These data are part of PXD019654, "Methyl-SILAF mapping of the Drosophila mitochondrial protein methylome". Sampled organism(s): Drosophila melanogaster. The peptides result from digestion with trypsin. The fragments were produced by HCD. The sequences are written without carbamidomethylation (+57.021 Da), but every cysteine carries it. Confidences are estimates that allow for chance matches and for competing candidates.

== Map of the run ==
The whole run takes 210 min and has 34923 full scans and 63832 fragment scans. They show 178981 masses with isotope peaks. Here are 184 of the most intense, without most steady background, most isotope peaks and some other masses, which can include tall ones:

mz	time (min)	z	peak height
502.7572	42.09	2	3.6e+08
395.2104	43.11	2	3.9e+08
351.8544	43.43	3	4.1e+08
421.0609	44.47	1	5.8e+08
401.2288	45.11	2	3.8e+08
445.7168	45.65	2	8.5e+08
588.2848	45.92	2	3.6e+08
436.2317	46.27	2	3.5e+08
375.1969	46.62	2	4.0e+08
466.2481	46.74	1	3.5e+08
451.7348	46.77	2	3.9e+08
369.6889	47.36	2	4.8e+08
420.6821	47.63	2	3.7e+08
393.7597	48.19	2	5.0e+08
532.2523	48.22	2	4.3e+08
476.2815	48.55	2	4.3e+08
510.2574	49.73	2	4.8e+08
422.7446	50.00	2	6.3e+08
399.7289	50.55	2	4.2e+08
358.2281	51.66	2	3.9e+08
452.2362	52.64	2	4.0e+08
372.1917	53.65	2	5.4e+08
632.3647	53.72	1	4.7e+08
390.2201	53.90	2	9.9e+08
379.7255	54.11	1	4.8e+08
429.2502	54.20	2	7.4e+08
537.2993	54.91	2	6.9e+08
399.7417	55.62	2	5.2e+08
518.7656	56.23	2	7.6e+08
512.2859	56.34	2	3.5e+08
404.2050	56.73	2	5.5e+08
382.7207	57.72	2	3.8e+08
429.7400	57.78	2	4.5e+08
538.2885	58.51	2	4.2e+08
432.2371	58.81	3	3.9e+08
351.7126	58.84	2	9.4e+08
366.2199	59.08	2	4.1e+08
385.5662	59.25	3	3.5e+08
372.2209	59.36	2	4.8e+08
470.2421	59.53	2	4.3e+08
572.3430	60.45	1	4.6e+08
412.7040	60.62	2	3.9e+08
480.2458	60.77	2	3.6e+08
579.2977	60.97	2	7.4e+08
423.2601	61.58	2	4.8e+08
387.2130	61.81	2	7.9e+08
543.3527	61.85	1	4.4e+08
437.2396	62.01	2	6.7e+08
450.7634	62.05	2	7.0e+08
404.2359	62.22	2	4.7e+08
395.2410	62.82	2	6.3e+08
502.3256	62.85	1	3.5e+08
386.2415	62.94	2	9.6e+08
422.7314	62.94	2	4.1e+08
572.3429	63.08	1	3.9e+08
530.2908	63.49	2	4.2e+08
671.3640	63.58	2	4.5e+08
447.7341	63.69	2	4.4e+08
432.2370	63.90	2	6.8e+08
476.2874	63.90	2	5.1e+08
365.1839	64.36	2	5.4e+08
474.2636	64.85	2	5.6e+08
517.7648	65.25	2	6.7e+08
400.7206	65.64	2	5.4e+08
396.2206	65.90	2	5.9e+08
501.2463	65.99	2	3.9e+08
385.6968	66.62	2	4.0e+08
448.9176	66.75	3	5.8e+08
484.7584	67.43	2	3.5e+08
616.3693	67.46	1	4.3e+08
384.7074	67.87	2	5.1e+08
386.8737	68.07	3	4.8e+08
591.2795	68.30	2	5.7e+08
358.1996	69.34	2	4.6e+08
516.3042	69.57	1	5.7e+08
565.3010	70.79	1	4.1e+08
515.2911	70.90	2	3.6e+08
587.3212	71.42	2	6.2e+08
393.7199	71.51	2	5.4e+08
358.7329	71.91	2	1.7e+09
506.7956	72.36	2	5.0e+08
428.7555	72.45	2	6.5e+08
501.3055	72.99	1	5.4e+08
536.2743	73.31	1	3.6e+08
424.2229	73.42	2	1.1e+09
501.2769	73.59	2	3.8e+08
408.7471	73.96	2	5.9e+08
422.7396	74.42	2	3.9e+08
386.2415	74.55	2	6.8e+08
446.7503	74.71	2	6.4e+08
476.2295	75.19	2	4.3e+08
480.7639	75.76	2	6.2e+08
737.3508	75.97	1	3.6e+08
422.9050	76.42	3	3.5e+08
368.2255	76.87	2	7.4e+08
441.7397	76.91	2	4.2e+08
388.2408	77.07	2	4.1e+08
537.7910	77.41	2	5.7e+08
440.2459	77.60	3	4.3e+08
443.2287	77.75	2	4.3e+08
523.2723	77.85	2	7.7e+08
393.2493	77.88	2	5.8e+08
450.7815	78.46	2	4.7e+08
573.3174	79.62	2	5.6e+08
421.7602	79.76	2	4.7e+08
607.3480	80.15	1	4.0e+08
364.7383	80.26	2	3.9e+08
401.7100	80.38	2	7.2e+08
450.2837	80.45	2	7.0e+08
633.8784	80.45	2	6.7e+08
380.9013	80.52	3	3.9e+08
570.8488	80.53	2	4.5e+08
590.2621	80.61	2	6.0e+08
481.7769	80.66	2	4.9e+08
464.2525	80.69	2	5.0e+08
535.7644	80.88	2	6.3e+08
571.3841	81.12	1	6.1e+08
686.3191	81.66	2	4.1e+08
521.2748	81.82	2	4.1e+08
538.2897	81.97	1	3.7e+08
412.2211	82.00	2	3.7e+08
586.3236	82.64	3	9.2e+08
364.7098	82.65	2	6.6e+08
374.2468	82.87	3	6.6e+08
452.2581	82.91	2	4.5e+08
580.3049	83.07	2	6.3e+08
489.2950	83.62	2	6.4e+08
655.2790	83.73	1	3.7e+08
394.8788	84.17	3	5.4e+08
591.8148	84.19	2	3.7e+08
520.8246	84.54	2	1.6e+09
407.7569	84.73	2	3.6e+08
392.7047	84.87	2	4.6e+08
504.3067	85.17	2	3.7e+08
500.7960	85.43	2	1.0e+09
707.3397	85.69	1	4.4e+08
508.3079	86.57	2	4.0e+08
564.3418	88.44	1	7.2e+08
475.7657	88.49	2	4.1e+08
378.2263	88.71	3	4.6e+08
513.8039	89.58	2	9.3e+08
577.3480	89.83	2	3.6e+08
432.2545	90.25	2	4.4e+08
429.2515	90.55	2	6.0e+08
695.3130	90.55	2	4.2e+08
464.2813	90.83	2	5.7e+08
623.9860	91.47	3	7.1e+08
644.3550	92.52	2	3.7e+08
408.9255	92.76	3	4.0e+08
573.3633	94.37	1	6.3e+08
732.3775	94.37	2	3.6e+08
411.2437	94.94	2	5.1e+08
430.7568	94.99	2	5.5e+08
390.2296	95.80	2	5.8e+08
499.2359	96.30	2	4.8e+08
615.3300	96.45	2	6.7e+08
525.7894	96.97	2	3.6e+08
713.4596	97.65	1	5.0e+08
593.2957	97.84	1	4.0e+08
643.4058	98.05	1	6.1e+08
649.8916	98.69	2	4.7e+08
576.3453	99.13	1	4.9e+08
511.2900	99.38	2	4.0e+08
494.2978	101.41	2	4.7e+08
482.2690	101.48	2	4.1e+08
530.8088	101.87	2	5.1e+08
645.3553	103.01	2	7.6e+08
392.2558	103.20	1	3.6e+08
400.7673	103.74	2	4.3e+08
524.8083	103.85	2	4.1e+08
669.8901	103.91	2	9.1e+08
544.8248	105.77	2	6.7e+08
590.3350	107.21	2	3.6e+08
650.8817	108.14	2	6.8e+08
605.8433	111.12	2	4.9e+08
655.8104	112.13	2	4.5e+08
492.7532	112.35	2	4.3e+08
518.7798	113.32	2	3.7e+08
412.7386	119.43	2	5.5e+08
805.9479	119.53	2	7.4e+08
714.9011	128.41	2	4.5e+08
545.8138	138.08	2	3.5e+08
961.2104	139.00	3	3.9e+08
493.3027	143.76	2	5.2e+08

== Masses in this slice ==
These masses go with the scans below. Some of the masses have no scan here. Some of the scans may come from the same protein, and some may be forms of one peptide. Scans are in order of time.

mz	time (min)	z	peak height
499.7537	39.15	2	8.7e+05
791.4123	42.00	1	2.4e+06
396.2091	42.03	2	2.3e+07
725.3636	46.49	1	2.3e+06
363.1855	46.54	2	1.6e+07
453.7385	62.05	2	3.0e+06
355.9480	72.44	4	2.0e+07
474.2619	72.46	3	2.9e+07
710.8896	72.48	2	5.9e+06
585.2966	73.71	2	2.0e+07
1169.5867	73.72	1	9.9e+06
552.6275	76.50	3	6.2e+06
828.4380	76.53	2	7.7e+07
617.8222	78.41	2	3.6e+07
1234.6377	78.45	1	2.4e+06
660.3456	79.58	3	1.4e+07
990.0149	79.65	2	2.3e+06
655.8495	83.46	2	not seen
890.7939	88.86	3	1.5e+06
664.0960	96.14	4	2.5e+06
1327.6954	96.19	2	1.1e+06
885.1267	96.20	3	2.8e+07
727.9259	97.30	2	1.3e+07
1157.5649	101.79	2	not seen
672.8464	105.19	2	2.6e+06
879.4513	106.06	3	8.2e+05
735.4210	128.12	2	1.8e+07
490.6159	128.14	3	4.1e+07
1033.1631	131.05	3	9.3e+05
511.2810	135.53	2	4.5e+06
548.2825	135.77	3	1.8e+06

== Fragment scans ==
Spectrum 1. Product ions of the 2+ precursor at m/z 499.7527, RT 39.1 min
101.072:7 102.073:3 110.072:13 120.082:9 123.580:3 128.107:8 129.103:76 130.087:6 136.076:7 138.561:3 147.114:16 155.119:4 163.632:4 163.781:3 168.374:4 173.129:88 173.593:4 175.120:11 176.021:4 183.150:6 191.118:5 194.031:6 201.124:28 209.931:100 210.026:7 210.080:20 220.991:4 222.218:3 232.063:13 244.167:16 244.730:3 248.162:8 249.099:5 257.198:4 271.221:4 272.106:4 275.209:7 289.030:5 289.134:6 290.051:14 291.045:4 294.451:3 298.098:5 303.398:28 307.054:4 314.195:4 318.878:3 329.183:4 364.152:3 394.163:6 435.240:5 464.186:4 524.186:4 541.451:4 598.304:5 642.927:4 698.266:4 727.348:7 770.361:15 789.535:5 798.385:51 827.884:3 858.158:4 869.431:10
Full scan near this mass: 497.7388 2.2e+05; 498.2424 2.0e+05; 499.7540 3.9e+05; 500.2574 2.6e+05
Possible peptides:
1. TVAEYCKK - firm
Marked peaks:
129.10 y1-18
130.09 y1-17
136.08 imm Y
147.11 y1
173.13 a2
201.12 b2
244.17 a3
257.20 y2-18
275.21 y2
364.15 internal-AEY
435.24 y3
524.19 internal-AEYC
598.30 y4
727.35 y5
798.39 y6

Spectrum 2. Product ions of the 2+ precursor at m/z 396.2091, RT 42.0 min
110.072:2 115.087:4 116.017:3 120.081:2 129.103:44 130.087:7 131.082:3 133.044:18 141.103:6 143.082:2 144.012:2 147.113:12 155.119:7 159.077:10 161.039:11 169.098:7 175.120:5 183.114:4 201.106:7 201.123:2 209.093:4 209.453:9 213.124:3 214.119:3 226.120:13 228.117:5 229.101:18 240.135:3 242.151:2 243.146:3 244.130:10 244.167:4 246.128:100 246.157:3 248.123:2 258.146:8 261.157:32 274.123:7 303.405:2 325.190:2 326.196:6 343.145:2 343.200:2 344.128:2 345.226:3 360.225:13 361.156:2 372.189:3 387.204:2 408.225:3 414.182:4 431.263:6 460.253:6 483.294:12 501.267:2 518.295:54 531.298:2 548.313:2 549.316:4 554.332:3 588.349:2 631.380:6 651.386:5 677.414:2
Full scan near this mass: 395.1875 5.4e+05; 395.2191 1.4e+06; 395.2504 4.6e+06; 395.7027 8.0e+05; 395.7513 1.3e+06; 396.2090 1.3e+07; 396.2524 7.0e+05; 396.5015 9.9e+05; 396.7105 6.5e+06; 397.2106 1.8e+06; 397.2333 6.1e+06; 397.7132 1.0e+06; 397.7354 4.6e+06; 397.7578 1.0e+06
Possible peptides:
1. CISAVNK - firm
Marked peaks:
129.10 y1-18
130.09 y1-17
131.08 internal-SA-28
133.04 a1
147.11 y1
159.08 internal-SA
183.11 internal-IS-18
201.12 internal-IS
214.12 internal-VN
240.14 internal-SAV-18
243.15 y2-18
244.13 y2-17
246.13 a2
258.15 internal-SAV
261.16 y2
274.12 b2
343.15 b3-18
343.20 y3-17
360.23 y3
361.16 b3
372.19 internal-SAVN
387.20 parent-18^2+
414.18 b4-18
431.26 y4
501.27 y5-17
518.30 y5
631.38 y6

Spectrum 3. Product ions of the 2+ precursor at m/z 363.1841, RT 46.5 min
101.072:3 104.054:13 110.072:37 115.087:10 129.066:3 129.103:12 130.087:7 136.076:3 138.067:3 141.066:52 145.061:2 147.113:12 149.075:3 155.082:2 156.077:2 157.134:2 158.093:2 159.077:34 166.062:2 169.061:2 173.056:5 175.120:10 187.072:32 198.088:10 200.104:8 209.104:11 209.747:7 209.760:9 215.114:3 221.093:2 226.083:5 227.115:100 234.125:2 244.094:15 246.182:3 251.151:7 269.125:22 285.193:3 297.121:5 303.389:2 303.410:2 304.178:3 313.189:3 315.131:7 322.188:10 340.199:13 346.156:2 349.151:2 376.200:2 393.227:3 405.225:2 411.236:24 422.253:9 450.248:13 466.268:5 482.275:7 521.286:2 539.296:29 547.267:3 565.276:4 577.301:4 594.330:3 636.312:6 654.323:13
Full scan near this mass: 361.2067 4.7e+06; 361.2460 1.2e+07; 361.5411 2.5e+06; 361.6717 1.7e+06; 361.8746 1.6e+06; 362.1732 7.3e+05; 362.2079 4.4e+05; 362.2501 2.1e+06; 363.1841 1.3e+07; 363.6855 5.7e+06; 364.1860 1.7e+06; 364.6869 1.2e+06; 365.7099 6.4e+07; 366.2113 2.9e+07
Possible peptides:
1. ADGAAIHA - firm
Marked peaks:
101.07 internal-GA-28
110.07 imm H
129.07 internal-GA
145.06 internal-DG-28
159.08 a2
169.06 b2-18
173.06 internal-DG
187.07 b2
200.10 internal-GAA
209.10 y2-18
226.08 b3-18
227.12 y2
244.09 b3
251.15 internal-IH
297.12 b4-18
313.19 internal-GAAI
315.13 b4
322.19 y3-18
340.20 y3
393.23 y4-18
411.24 y4
482.28 y5
539.30 y6
636.31 b7
654.32 y7

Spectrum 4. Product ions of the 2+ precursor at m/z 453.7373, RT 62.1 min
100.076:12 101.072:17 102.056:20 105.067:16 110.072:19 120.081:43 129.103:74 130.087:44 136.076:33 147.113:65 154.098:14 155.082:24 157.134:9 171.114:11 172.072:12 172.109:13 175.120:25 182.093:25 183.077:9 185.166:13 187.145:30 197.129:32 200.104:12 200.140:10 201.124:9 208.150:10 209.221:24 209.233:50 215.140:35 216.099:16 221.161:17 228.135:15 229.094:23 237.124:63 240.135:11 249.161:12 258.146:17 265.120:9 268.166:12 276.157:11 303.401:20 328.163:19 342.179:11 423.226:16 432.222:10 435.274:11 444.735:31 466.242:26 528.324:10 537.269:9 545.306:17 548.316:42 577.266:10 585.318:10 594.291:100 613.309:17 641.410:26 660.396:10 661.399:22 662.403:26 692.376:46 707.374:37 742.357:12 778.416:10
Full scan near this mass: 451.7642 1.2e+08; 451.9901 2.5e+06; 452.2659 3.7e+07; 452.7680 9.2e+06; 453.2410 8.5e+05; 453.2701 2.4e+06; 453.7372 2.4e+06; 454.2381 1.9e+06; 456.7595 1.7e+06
Possible peptides:
1. QAIGNFEK - good
Marked peaks:
101.07 a1
102.06 imm E
120.08 imm F
129.10 y1-18
130.09 y1-17
147.11 y1
172.11 a2
182.09 b2-18
183.08 b2-17
200.10 b2
258.15 y2-18
276.16 y2
423.23 y3
444.74 parent-18^2+
466.24 b5-18
537.27 y4
577.27 y5-17
594.29 y5
613.31 b6-18
707.37 y6
742.36 b7-18
778.42 y7

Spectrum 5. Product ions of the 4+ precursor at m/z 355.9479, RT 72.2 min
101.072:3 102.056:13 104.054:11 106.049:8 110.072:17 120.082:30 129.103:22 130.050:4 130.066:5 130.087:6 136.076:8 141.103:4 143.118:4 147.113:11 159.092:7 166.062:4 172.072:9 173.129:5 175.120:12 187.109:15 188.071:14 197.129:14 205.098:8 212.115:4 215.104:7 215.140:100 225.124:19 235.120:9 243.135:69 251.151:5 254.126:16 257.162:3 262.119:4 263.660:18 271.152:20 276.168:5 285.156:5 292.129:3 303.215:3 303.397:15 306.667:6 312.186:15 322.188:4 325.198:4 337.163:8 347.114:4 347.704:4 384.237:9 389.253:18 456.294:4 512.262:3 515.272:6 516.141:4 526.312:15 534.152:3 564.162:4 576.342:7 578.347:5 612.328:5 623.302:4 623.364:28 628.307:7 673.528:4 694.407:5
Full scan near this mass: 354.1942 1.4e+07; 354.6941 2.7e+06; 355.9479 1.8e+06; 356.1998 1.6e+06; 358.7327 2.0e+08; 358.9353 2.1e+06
Possible peptides:
1. NRLEDVAPHLTR - firm
Marked peaks:
102.06 imm E
110.07 imm H
175.12 y1
254.13 b2-17
263.66 y4^2+
271.15 b2
276.17 y2
312.19 y5^2+
347.70 y6^2+
384.24 b3
389.25 y3
526.31 y4
623.36 y5
628.31 b5
694.41 y6

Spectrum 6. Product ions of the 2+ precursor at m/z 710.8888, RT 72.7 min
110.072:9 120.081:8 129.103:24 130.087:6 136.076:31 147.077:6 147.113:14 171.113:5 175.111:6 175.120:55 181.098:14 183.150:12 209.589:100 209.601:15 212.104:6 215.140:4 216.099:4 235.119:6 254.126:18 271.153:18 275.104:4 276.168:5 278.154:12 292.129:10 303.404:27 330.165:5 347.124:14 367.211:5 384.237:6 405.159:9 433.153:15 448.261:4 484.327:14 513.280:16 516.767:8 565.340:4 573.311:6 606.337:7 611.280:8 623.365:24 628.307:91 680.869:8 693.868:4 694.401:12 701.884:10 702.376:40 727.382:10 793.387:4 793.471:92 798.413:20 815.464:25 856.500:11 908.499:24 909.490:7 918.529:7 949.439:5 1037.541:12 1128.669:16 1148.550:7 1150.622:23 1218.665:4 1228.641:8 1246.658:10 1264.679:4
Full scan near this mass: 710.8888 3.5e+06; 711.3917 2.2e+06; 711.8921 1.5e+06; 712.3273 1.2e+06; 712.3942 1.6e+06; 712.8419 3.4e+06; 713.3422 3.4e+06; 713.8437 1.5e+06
The same neutral mass as scan 5, at another charge. Shared peaks include scan 5's b2, b3, b5, y1, y2, y5 and y6.
Possible peptides:
1. NRLEDVAPHLTR - firm
Marked peaks:
110.07 imm H
171.11 internal-VA
175.12 y1
215.14 internal-LT
235.12 internal-PH
254.13 b2-17
271.15 b2
276.17 y2
367.21 b3-17
384.24 b3
513.28 b4
516.77 b9^2+
573.31 b10^2+
606.34 y5-17
611.28 b5-17
623.37 y5
628.31 b5
694.40 y6
701.88 parent-18^2+
702.38 parent-17^2+
727.38 b6
793.47 y7
798.41 b7
908.50 y8
1037.54 y9
1150.62 y10
1218.67 a11
1228.64 b11-18
1246.66 b11

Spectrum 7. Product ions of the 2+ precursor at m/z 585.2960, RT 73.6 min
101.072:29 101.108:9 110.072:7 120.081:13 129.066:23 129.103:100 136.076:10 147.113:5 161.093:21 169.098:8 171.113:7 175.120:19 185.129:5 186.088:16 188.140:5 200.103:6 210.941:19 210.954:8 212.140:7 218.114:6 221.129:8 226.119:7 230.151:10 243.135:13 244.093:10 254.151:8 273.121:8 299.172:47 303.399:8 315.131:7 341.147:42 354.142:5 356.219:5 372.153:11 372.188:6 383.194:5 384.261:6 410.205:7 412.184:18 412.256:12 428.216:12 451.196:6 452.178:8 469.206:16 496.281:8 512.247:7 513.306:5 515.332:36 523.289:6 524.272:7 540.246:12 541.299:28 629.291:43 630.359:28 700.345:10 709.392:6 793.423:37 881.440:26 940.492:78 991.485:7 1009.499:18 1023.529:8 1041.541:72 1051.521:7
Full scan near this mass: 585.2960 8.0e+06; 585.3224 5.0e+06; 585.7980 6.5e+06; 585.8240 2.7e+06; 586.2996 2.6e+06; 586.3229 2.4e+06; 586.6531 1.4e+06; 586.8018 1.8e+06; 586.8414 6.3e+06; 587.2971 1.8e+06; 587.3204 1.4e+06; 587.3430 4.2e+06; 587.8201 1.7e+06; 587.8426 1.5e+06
Possible peptides:
1. LGQLEPAGDAGAA - firm
Marked peaks:
101.07 imm Q
161.09 y2
171.11 b2
200.10 y3-18
218.11 y3
226.12 internal-PAG
244.09 internal-AGD
299.17 b3
315.13 internal-AGDA
341.15 internal-PAGD
384.26 a4
412.18 internal-PAGDA
412.26 b4
428.22 internal-GQLE
469.21 internal-PAGDAG
513.31 a5
523.29 b5-18
524.27 b5-17
541.30 b5
629.29 y8
709.39 b7
881.44 b9
991.49 b11-18
1009.50 b11

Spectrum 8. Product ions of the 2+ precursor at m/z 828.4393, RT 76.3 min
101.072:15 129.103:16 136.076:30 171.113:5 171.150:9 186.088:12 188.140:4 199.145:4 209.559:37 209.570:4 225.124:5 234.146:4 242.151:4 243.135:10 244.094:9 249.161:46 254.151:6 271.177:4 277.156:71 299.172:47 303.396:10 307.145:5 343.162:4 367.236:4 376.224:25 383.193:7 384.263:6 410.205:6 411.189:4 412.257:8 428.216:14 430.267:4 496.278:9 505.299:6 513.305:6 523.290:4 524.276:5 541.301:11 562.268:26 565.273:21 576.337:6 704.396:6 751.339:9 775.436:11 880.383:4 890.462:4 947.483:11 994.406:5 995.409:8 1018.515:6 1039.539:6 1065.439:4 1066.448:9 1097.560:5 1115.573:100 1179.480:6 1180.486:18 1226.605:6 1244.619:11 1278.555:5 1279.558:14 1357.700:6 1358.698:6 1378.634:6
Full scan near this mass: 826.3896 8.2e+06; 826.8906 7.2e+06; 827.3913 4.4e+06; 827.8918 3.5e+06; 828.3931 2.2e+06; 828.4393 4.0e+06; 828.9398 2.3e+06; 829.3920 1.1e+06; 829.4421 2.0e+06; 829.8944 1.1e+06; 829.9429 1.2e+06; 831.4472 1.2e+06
Relative to scan 7, this peptide measures about 486.29 Da heavier. Shared peaks include scan 7's b2, b3, b4 and b5. Shifted by that mass: that scan's y3 to 704.40 (y8 here), y8 to 1115.57 (y13 here).
Possible peptides:
1. LGQLEPAGDAGAAGTISK - firm
Marked peaks:
101.07 imm Q
129.10 y1-18
171.11 b2
234.15 y2
244.09 internal-AGD
271.18 a3
299.17 b3
384.26 a4
412.26 b4
428.22 internal-GQLE
430.27 y4-18
505.30 y5
513.31 a5
523.29 b5-18
524.28 b5-17
541.30 b5
576.34 y6
704.40 y8
775.44 y9
890.46 y10
947.48 y11
1018.52 y12
1097.56 y13-18
1115.57 y13
1226.61 y14-18
1244.62 y14
1357.70 y15
1358.70 y15 isotope

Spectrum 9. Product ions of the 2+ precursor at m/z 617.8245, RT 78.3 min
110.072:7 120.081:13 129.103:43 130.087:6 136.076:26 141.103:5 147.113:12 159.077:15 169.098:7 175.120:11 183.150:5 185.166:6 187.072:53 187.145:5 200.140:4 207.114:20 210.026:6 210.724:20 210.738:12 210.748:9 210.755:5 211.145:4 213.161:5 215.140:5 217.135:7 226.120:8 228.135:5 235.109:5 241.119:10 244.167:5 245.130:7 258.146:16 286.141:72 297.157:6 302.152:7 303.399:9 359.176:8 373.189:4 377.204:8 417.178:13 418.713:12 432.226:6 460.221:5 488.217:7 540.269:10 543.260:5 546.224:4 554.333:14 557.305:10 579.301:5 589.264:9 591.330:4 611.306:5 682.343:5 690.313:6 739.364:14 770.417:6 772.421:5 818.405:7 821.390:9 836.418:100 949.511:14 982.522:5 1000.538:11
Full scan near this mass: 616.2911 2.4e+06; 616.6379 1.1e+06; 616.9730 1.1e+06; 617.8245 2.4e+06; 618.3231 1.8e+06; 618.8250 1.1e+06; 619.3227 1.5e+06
Possible peptides:
1. DAVLPGAAYTEK - firm
Marked peaks:
129.10 y1-18
130.09 y1-17
136.08 imm Y
147.11 y1
159.08 a2
183.15 internal-LP-28
185.17 internal-VL-28
187.07 b2
207.11 internal-AY-28
211.15 internal-LP
213.16 internal-VL
226.12 internal-PGA
235.11 internal-AY
258.15 a3
286.14 b3
297.16 internal-PGAA
377.20 y3
418.71 y8^2+
460.22 internal-PGAAY
540.27 y4
611.31 y5
682.34 y6
739.36 y7
818.41 y8-18
836.42 y8
949.51 y9

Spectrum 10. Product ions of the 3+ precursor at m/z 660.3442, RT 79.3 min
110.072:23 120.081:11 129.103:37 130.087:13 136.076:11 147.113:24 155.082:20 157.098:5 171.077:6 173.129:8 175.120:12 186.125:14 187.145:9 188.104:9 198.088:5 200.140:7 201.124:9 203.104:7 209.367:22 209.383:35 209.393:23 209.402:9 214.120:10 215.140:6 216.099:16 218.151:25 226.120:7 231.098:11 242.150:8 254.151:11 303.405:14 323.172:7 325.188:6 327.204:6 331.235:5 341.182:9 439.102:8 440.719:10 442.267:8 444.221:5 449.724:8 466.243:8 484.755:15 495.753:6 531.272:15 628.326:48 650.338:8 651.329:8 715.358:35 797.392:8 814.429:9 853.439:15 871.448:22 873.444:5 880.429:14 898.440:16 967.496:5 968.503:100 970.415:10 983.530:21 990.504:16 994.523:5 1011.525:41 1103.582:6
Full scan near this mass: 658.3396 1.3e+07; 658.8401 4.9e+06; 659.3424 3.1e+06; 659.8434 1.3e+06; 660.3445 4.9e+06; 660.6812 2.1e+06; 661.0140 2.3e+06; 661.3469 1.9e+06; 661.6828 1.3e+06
Possible peptides:
1. TEGRPQQTLPGVSPPGMAR - firm
Marked peaks:
129.10 internal-GV-28
155.08 internal-PG
157.10 internal-GV
175.12 y1
187.15 internal-TL-28
203.10 a2
215.14 internal-TL
226.12 internal-PQ
231.10 b2
254.15 internal-PGV
341.18 internal-PGVS
440.72 b8-18^2+
444.22 b4
449.72 b8^2+
484.76 y10^2+
531.27 y5
628.33 y6
651.33 b6-18
715.36 y7
797.39 b7
814.43 y8
853.44 y9-18
871.45 y9
880.43 b8-18
898.44 b8
968.50 y10
983.53 a9
1011.53 b9

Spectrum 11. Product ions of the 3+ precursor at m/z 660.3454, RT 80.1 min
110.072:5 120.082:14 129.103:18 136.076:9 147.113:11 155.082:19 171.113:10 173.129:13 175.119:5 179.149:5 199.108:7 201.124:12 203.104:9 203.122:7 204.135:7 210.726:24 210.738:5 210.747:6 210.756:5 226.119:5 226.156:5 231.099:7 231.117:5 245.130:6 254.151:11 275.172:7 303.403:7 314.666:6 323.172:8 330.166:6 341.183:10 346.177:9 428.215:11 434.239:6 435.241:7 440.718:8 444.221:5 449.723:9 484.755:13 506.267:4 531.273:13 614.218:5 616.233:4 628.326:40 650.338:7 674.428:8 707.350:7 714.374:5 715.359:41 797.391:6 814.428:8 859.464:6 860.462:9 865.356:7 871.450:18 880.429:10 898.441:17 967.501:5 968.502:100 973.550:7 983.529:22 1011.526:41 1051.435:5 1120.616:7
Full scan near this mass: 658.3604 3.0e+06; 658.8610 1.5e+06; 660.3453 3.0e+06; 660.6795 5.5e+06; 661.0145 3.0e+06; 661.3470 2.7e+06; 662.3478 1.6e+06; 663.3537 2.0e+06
Same precursor as scan 10. The peaks in common include scan 10's y1, y5, y6, y7, y8, y9, y10 and y10^2+.
Possible peptides:
1. TEGRPQQTLPGVSPPGMAR - firm
Marked peaks:
155.08 internal-PG
175.12 y1
203.10 a2
226.12 internal-PQ
231.10 b2
254.15 internal-PGV
314.67 y6^2+
341.18 internal-PGVS
440.72 b8-18^2+
444.22 b4
449.72 b8^2+
484.76 y10^2+
506.27 b9^2+
531.27 y5
628.33 y6
715.36 y7
797.39 b7
814.43 y8
871.45 y9
880.43 b8-18
898.44 b8
968.50 y10
983.53 a9
1011.53 b9

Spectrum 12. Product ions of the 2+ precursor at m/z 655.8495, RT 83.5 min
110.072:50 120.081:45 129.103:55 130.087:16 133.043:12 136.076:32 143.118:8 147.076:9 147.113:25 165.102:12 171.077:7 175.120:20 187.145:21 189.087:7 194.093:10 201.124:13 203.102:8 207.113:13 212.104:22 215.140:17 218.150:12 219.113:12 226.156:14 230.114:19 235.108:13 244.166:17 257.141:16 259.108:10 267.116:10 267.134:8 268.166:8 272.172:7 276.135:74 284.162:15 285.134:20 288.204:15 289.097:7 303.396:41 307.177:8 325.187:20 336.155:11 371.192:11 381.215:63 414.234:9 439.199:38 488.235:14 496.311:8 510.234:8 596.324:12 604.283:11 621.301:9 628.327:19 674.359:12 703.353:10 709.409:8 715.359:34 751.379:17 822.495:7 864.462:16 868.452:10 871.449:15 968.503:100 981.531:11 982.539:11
Against scan 10, the neutral mass is about 668.33 Da lighter. Recurring here: scan 10's y1, y6, y7, y9 and y10. Shifted by that mass: that scan's b8 to 230.11 (b2 here).
Possible peptides:
1. QTLPGVSPPGMAR - firm
Marked peaks:
175.12 y1
212.10 b2-18
230.11 b2
268.17 internal-LPG
284.16 internal-VSP
325.19 b3-18
381.22 internal-VSPP
628.33 y6
715.36 y7
871.45 y9
968.50 y10

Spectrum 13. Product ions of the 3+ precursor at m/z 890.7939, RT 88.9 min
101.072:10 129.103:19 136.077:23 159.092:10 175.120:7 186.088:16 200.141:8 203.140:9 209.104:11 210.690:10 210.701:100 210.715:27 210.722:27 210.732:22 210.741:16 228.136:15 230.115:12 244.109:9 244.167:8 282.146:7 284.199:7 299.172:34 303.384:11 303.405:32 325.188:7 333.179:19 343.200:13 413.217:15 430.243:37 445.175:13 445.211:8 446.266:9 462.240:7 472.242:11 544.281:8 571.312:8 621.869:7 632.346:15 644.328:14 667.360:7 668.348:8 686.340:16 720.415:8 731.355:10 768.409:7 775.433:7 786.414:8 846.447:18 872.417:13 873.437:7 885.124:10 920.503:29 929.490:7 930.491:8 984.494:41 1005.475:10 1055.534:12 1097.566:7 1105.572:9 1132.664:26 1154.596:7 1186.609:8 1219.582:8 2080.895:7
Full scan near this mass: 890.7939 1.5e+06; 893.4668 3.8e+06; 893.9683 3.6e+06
Possible peptides:
1. QGIYVNTEGRPQQTLPGVSPPGM[Oxidation]AR selected as M+1 - tentative
2. QGIYVN[Deamidated]TEGRPQQTLPGVSPPGM[Oxidation]AR - speculative
3. QGIYVNTEGRPQ[Deamidated]QTLPGVSPPGM[Oxidation]AR - speculative
4. QGIYVNTEGRPQQ[Deamidated]TLPGVSPPGM[Oxidation]AR - speculative
Marked peaks (best match):
101.07 a1
136.08 imm Y
175.12 y1
186.09 b2
282.15 b3-17
299.17 b3
325.19 internal-QTL-18
343.20 internal-QTL
445.21 b4-17
462.24 b4
544.28 b5-17
644.33 y6
667.36 y7-64
731.36 y7
920.50 y10-64
984.49 y10
1097.57 y11

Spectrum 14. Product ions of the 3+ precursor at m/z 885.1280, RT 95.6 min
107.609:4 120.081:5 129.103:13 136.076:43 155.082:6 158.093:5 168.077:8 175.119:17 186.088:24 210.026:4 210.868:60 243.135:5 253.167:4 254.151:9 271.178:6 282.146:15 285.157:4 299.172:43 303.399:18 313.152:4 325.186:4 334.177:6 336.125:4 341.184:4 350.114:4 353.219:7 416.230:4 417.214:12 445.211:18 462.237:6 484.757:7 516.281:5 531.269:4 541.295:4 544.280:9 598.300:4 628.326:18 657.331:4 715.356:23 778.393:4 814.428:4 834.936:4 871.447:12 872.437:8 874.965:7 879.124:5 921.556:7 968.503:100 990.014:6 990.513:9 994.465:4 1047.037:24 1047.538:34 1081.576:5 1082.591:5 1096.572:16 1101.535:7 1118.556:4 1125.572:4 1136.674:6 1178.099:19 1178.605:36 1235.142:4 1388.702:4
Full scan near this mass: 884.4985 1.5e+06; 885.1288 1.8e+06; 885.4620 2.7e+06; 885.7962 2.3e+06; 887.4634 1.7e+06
Compared with scan 11, the neutral mass is about 674.35 Da heavier. Recurring here: that scan's y1, y5, y6, y7, y8, y9, y10 and y10^2+. Shifted by that mass: that scan's b4 to 1118.56 (b10 here).
Possible peptides:
1. QGIYVNTEGRPQQTLPGVSPPGMAR - firm
Marked peaks:
136.08 imm Y
155.08 internal-PG
158.09 a2
168.08 b2-18
175.12 y1
186.09 b2
254.15 internal-PGV
271.18 a3
282.15 b3-17
299.17 b3
334.18 internal-GIY
341.18 internal-PGVS
445.21 b4-17
462.24 b4
484.76 y10^2+
531.27 y5
541.30 y11^2+
544.28 b5-17
628.33 y6
657.33 b6-18
715.36 y7
778.39 b14-17^2+
814.43 y8
871.45 y9
874.97 y17^2+
879.12 parent-18^3+
968.50 y10
990.01 y19^2+
990.51 y19^2+ isotope
1047.04 y20^2+
1047.54 y20^2+ isotope
1081.58 y11
1096.57 y21^2+
1101.54 b10-17
1118.56 b10
1178.10 y22^2+
1178.61 y22^2+ isotope

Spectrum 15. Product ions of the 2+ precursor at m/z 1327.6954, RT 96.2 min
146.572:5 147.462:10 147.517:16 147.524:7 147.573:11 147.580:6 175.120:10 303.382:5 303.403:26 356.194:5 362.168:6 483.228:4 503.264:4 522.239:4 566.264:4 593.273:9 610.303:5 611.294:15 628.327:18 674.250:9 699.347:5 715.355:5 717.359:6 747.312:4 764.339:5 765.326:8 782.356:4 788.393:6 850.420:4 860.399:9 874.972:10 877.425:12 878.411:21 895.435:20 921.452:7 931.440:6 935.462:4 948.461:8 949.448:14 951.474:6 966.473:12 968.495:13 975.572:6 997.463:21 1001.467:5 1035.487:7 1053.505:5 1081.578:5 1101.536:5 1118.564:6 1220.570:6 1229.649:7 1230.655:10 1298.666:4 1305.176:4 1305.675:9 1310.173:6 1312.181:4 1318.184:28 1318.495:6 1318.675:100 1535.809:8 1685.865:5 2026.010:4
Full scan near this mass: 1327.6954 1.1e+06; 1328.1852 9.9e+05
Possible peptides:
1. QGIYVNTEGRPQQTLPGVSPPGMAR selected as M+1 - good
Marked peaks:
175.12 y1
611.29 y6-17
628.33 y6
715.36 y7
874.97 y17^2+
951.47 y10-17
968.50 y10
1081.58 y11
1101.54 b10-17
1118.56 b10
1318.18 parent-18^2+
1318.68 parent-17^2+
1535.81 y15
1685.87 b15
2026.01 b19

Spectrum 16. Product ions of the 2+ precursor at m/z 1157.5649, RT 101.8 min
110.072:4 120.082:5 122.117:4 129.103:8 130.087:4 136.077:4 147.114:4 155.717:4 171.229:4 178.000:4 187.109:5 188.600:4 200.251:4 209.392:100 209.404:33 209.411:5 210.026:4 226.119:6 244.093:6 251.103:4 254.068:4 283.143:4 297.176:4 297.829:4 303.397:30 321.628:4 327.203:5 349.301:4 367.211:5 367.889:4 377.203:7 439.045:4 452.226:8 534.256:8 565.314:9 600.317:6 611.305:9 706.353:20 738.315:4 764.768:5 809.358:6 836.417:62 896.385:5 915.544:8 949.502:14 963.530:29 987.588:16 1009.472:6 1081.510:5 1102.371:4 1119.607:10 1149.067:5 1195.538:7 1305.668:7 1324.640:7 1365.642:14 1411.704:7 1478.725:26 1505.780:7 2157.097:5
Compared with scan 9, the neutral mass is about 1079.48 Da heavier. Recurring here: scan 9's y1, y3, y5, y8 and y9. Shifted by that mass: that scan's b3 to 1365.64 (b15 here).
Possible peptides:
1. IGSHGDNGASIADAVLPGAAYTEK - good
Marked peaks:
110.07 imm H
129.10 y1-18
130.09 y1-17
136.08 imm Y
147.11 y1
226.12 internal-PGA
377.20 y3
452.23 b5
611.31 y5
738.32 b8
809.36 b9
836.42 y8
896.39 b10
949.50 y9
1009.47 b11
1119.61 y11
1149.07 parent-17^2+
1195.54 b13
1305.67 y13
1365.64 b15
1478.73 b16
1505.78 y15

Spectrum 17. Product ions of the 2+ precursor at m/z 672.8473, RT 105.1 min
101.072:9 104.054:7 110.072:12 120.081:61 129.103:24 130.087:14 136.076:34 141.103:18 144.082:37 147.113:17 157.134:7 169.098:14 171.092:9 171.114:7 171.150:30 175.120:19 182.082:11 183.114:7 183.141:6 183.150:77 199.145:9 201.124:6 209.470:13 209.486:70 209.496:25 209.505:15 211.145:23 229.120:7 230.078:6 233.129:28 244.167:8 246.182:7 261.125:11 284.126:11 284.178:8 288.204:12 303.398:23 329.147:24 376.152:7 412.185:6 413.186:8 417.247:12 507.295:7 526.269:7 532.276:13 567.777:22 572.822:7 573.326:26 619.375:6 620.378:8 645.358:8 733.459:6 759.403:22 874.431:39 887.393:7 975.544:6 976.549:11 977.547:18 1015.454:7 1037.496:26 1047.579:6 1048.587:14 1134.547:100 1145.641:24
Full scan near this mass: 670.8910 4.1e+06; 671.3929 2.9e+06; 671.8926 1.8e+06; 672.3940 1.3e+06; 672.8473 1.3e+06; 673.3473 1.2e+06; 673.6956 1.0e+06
Possible peptides:
1. PLPYDNLDELR - firm
Marked peaks:
136.08 imm Y
175.12 y1
183.15 a2
211.15 b2
288.20 y2
376.15 internal-PYD
417.25 y3
532.28 y4
567.78 y9^2+
645.36 y5
759.40 y6
874.43 y7
1037.50 y8
1134.55 y9

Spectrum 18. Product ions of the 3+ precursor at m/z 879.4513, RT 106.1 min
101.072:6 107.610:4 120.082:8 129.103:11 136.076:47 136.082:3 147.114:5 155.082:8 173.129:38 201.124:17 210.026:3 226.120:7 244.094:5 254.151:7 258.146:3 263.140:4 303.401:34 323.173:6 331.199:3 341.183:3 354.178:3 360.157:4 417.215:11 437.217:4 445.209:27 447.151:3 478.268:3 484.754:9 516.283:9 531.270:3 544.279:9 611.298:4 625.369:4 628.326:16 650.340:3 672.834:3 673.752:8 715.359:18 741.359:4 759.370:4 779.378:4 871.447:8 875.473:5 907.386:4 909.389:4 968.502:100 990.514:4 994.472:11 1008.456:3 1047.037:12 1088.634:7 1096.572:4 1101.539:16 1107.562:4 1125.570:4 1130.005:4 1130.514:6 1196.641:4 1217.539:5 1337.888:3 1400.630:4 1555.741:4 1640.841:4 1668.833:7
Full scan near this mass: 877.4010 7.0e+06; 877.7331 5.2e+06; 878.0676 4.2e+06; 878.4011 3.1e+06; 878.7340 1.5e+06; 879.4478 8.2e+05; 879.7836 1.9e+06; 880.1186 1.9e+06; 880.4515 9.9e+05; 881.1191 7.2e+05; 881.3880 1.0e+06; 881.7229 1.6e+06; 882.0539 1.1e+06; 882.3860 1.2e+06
Relative to scan 14, this peptide measures about 17.03 Da lighter. Recurring here: that scan's y5, y6, y7, y9, y10, y10^2+, y20^2+ and y21^2+. Shifted by that mass: that scan's b4 to 445.21, b10 to 1101.54.
Possible peptides:
1. [Gln->pyro-Glu]-QGIYVNTEGRPQQTLPGVSPPGMAR - good
Marked peaks:
101.07 imm Q
136.08 imm Y
155.08 internal-PG
226.12 internal-PQ
254.15 a3
263.14 internal-YV
341.18 internal-PGVS
354.18 internal-PQQ
417.22 a4
445.21 b4
484.75 y10^2+
516.28 a5
531.27 y5
544.28 b5
611.30 y6-17
628.33 y6
715.36 y7
741.36 b7-18
759.37 b7
871.45 y9
968.50 y10
1047.04 y20^2+
1096.57 y21^2+
1101.54 b10
1555.74 b14
1640.84 a15
1668.83 b15

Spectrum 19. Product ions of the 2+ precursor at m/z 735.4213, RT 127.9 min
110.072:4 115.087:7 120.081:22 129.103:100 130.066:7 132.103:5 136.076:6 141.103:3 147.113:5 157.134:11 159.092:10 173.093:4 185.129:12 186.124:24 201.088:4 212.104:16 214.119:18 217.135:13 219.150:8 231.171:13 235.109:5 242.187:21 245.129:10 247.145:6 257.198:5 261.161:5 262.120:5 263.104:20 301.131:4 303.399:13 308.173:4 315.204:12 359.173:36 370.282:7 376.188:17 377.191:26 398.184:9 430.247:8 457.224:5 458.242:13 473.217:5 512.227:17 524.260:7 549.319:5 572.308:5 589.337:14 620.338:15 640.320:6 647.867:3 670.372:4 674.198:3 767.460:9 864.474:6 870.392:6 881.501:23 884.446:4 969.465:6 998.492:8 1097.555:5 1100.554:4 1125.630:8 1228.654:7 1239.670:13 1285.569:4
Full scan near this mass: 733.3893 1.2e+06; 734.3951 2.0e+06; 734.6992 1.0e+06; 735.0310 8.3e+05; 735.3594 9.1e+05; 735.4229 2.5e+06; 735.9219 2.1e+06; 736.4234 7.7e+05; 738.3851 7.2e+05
Possible peptides:
1. LKKPNWNPFNVL - firm
Marked peaks:
120.08 imm F
132.10 y1
159.09 imm W
231.17 y2
242.19 b2
359.17 internal-NPF
370.28 b3
398.18 internal-PNW
458.24 internal-PFNV
473.22 internal-NPFN
512.23 internal-PNWN
572.31 y5-17
589.34 y5
620.34 b10^2+
767.46 b6
864.47 b7-17
881.50 b7
1100.55 y9
1125.63 b9
1228.65 y10
1239.67 b10

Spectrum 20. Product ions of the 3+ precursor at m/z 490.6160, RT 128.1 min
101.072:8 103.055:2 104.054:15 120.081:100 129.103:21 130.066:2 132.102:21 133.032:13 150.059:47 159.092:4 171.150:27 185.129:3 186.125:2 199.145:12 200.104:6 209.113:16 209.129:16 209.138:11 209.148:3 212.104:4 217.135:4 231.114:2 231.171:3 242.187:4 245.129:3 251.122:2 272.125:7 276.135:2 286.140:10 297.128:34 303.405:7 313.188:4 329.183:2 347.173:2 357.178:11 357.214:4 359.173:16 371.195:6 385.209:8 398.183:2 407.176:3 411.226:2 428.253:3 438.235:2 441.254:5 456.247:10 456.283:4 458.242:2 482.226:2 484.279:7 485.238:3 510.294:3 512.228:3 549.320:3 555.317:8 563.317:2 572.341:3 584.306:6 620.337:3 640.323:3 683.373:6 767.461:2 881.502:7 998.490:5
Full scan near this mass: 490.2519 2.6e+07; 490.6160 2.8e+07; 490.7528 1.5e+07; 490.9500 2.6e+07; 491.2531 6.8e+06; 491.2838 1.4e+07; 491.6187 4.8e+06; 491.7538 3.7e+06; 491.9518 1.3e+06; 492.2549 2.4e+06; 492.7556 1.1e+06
Same neutral mass as scan 19, in a different charge state and at about the same time. Recurring here: that scan's b2, b6, b7, b10^2+, y1 and y2.
Possible peptides:
1. LKKPNWNPFNVL - good
Marked peaks:
120.08 imm F
132.10 y1
159.09 imm W
231.17 y2
242.19 b2
359.17 internal-NPF
398.18 internal-PNW
441.25 b7^2+
458.24 internal-PFNV
512.23 internal-PNWN
563.32 b9^2+
620.34 b10^2+
767.46 b6
881.50 b7

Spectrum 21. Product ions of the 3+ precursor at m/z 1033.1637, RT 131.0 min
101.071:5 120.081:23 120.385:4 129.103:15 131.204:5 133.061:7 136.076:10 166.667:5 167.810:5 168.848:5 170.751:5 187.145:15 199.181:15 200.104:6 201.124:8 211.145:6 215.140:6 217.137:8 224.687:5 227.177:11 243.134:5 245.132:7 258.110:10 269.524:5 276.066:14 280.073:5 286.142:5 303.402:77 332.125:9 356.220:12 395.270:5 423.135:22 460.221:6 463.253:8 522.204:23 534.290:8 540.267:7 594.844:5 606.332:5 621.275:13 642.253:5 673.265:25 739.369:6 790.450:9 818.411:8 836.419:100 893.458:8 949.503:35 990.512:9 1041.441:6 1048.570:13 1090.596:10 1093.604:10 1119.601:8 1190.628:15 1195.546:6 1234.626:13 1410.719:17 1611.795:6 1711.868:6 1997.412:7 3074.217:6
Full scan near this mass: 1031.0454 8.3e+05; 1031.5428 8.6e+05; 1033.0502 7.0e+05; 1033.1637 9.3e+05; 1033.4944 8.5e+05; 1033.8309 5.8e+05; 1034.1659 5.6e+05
Against scan 16, the neutral mass is about 783.35 Da heavier. The peaks in common include that scan's y8, y9 and y11.
Possible peptides:
1. DCFVVYIGSHGDNGASIADAVLPGAAYTEK - good
Marked peaks:
120.08 imm F
129.10 y1-18
136.08 imm Y
200.10 internal-GAA
258.11 internal-ADA
276.07 b2
286.14 internal-DAV
423.14 b3
460.22 internal-PGAAY
522.20 b4
540.27 y4
621.28 b5
739.37 y7
818.41 y8-18
836.42 y8
949.50 y9
1048.57 y10
1119.60 y11
1234.63 y12

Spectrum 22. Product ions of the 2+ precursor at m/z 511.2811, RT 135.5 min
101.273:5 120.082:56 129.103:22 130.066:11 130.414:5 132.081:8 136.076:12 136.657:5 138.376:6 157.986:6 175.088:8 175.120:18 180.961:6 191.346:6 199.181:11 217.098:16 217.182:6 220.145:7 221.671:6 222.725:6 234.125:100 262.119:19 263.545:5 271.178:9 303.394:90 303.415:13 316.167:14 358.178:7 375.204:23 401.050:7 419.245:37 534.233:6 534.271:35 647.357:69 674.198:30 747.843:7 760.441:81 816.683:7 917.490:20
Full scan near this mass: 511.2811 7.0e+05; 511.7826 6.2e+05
Possible peptides:
1. NFLIDMLR - good
Marked peaks:
120.08 imm F
175.12 y1
234.13 a2
262.12 b2
271.18 y2-17
358.18 b3-17
375.20 b3
419.25 y3
534.27 y4
647.36 y5
760.44 y6

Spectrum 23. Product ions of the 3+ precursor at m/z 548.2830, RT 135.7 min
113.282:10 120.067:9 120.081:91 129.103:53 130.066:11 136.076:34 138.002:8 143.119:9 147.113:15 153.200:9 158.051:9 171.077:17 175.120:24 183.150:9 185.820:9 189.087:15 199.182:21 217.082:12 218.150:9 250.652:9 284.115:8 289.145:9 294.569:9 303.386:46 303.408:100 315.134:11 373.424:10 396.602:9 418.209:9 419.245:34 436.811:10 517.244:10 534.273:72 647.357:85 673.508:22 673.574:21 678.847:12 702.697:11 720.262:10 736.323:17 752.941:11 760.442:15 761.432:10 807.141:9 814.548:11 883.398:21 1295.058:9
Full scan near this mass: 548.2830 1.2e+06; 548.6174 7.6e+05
Relative to scan 22, this peptide measures about 621.28 Da heavier. Shared peaks include that scan's y1, y3, y4, y5 and y6. Moved by the same mass: scan 22's b2 to 883.40 (b7 here).
Possible peptides:
1. TDNYKNFLIDMLR - firm
Marked peaks:
120.08 imm F
136.08 imm Y
175.12 y1
189.09 a2
217.08 b2
419.25 y3
517.24 y4-17
534.27 y4
647.36 y5
736.32 b6
760.44 y6
883.40 b7

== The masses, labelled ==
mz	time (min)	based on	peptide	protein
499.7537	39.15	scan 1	TVAEYCKK	ND-75
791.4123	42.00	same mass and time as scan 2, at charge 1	CISAVNK	ND-75
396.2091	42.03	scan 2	CISAVNK	ND-75
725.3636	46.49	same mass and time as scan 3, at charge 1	ADGAAIHA	ND-75
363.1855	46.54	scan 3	ADGAAIHA	ND-75
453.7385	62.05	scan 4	QAIGNFEK	Gnmt
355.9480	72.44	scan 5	NRLEDVAPHLTR	ND-75
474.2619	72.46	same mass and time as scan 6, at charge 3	NRLEDVAPHLTR	ND-75
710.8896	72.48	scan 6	NRLEDVAPHLTR	ND-75
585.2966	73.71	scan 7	LGQLEPAGDAGAA	ND-75
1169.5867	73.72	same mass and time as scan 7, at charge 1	LGQLEPAGDAGAA	ND-75
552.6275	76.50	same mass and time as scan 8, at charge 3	LGQLEPAGDAGAAGTISK	ND-75
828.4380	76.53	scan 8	LGQLEPAGDAGAAGTISK	ND-75
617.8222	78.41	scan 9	DAVLPGAAYTEK	ND-75
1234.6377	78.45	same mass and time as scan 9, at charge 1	DAVLPGAAYTEK	ND-75
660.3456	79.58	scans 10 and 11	TEGRPQQTLPGVSPPGMAR	ND-75
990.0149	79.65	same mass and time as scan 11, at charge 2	TEGRPQQTLPGVSPPGMAR	ND-75
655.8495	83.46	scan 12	QTLPGVSPPGMAR	ND-75
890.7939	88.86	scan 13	QGIYVNTEGRPQQTLPGVSPPGM[Oxidation]AR selected as M+1 (uncertain)	ND-75
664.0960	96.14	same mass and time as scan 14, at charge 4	QGIYVNTEGRPQQTLPGVSPPGMAR	ND-75
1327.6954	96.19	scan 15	QGIYVNTEGRPQQTLPGVSPPGMAR selected as M+1	ND-75
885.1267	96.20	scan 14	QGIYVNTEGRPQQTLPGVSPPGMAR	ND-75
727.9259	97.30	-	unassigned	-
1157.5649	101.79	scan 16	IGSHGDNGASIADAVLPGAAYTEK	ND-75
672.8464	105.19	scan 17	PLPYDNLDELR	ND-75
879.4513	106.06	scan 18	[Gln->pyro-Glu]-QGIYVNTEGRPQQTLPGVSPPGMAR	ND-75
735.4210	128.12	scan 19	LKKPNWNPFNVL	ND-75
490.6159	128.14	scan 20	LKKPNWNPFNVL	ND-75
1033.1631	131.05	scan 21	DCFVVYIGSHGDNGASIADAVLPGAAYTEK	ND-75
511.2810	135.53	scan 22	NFLIDMLR	Gnmt
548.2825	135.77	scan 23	TDNYKNFLIDMLR	Gnmt

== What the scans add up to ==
- Scans 1, 2, 3, 5, 6, 7, 8, 9, 10, 11, 12, 13, 14, 15, 16, 17, 18, 19, 20 and 21: 14 peptides of NADH-ubiquinone oxidoreductase 75 kDa subunit, mitochondrial (ND-75, Q94511). These scans cover residues 495-522, 569-623, 639-679 and 712-718 of its 731 residues.
- Scans 4, 22 and 23: 3 peptides of Glycine N-methyltransferase (Gnmt, Q9VG42). These scans cover residues 45-57 and 161-168 of its 289 residues.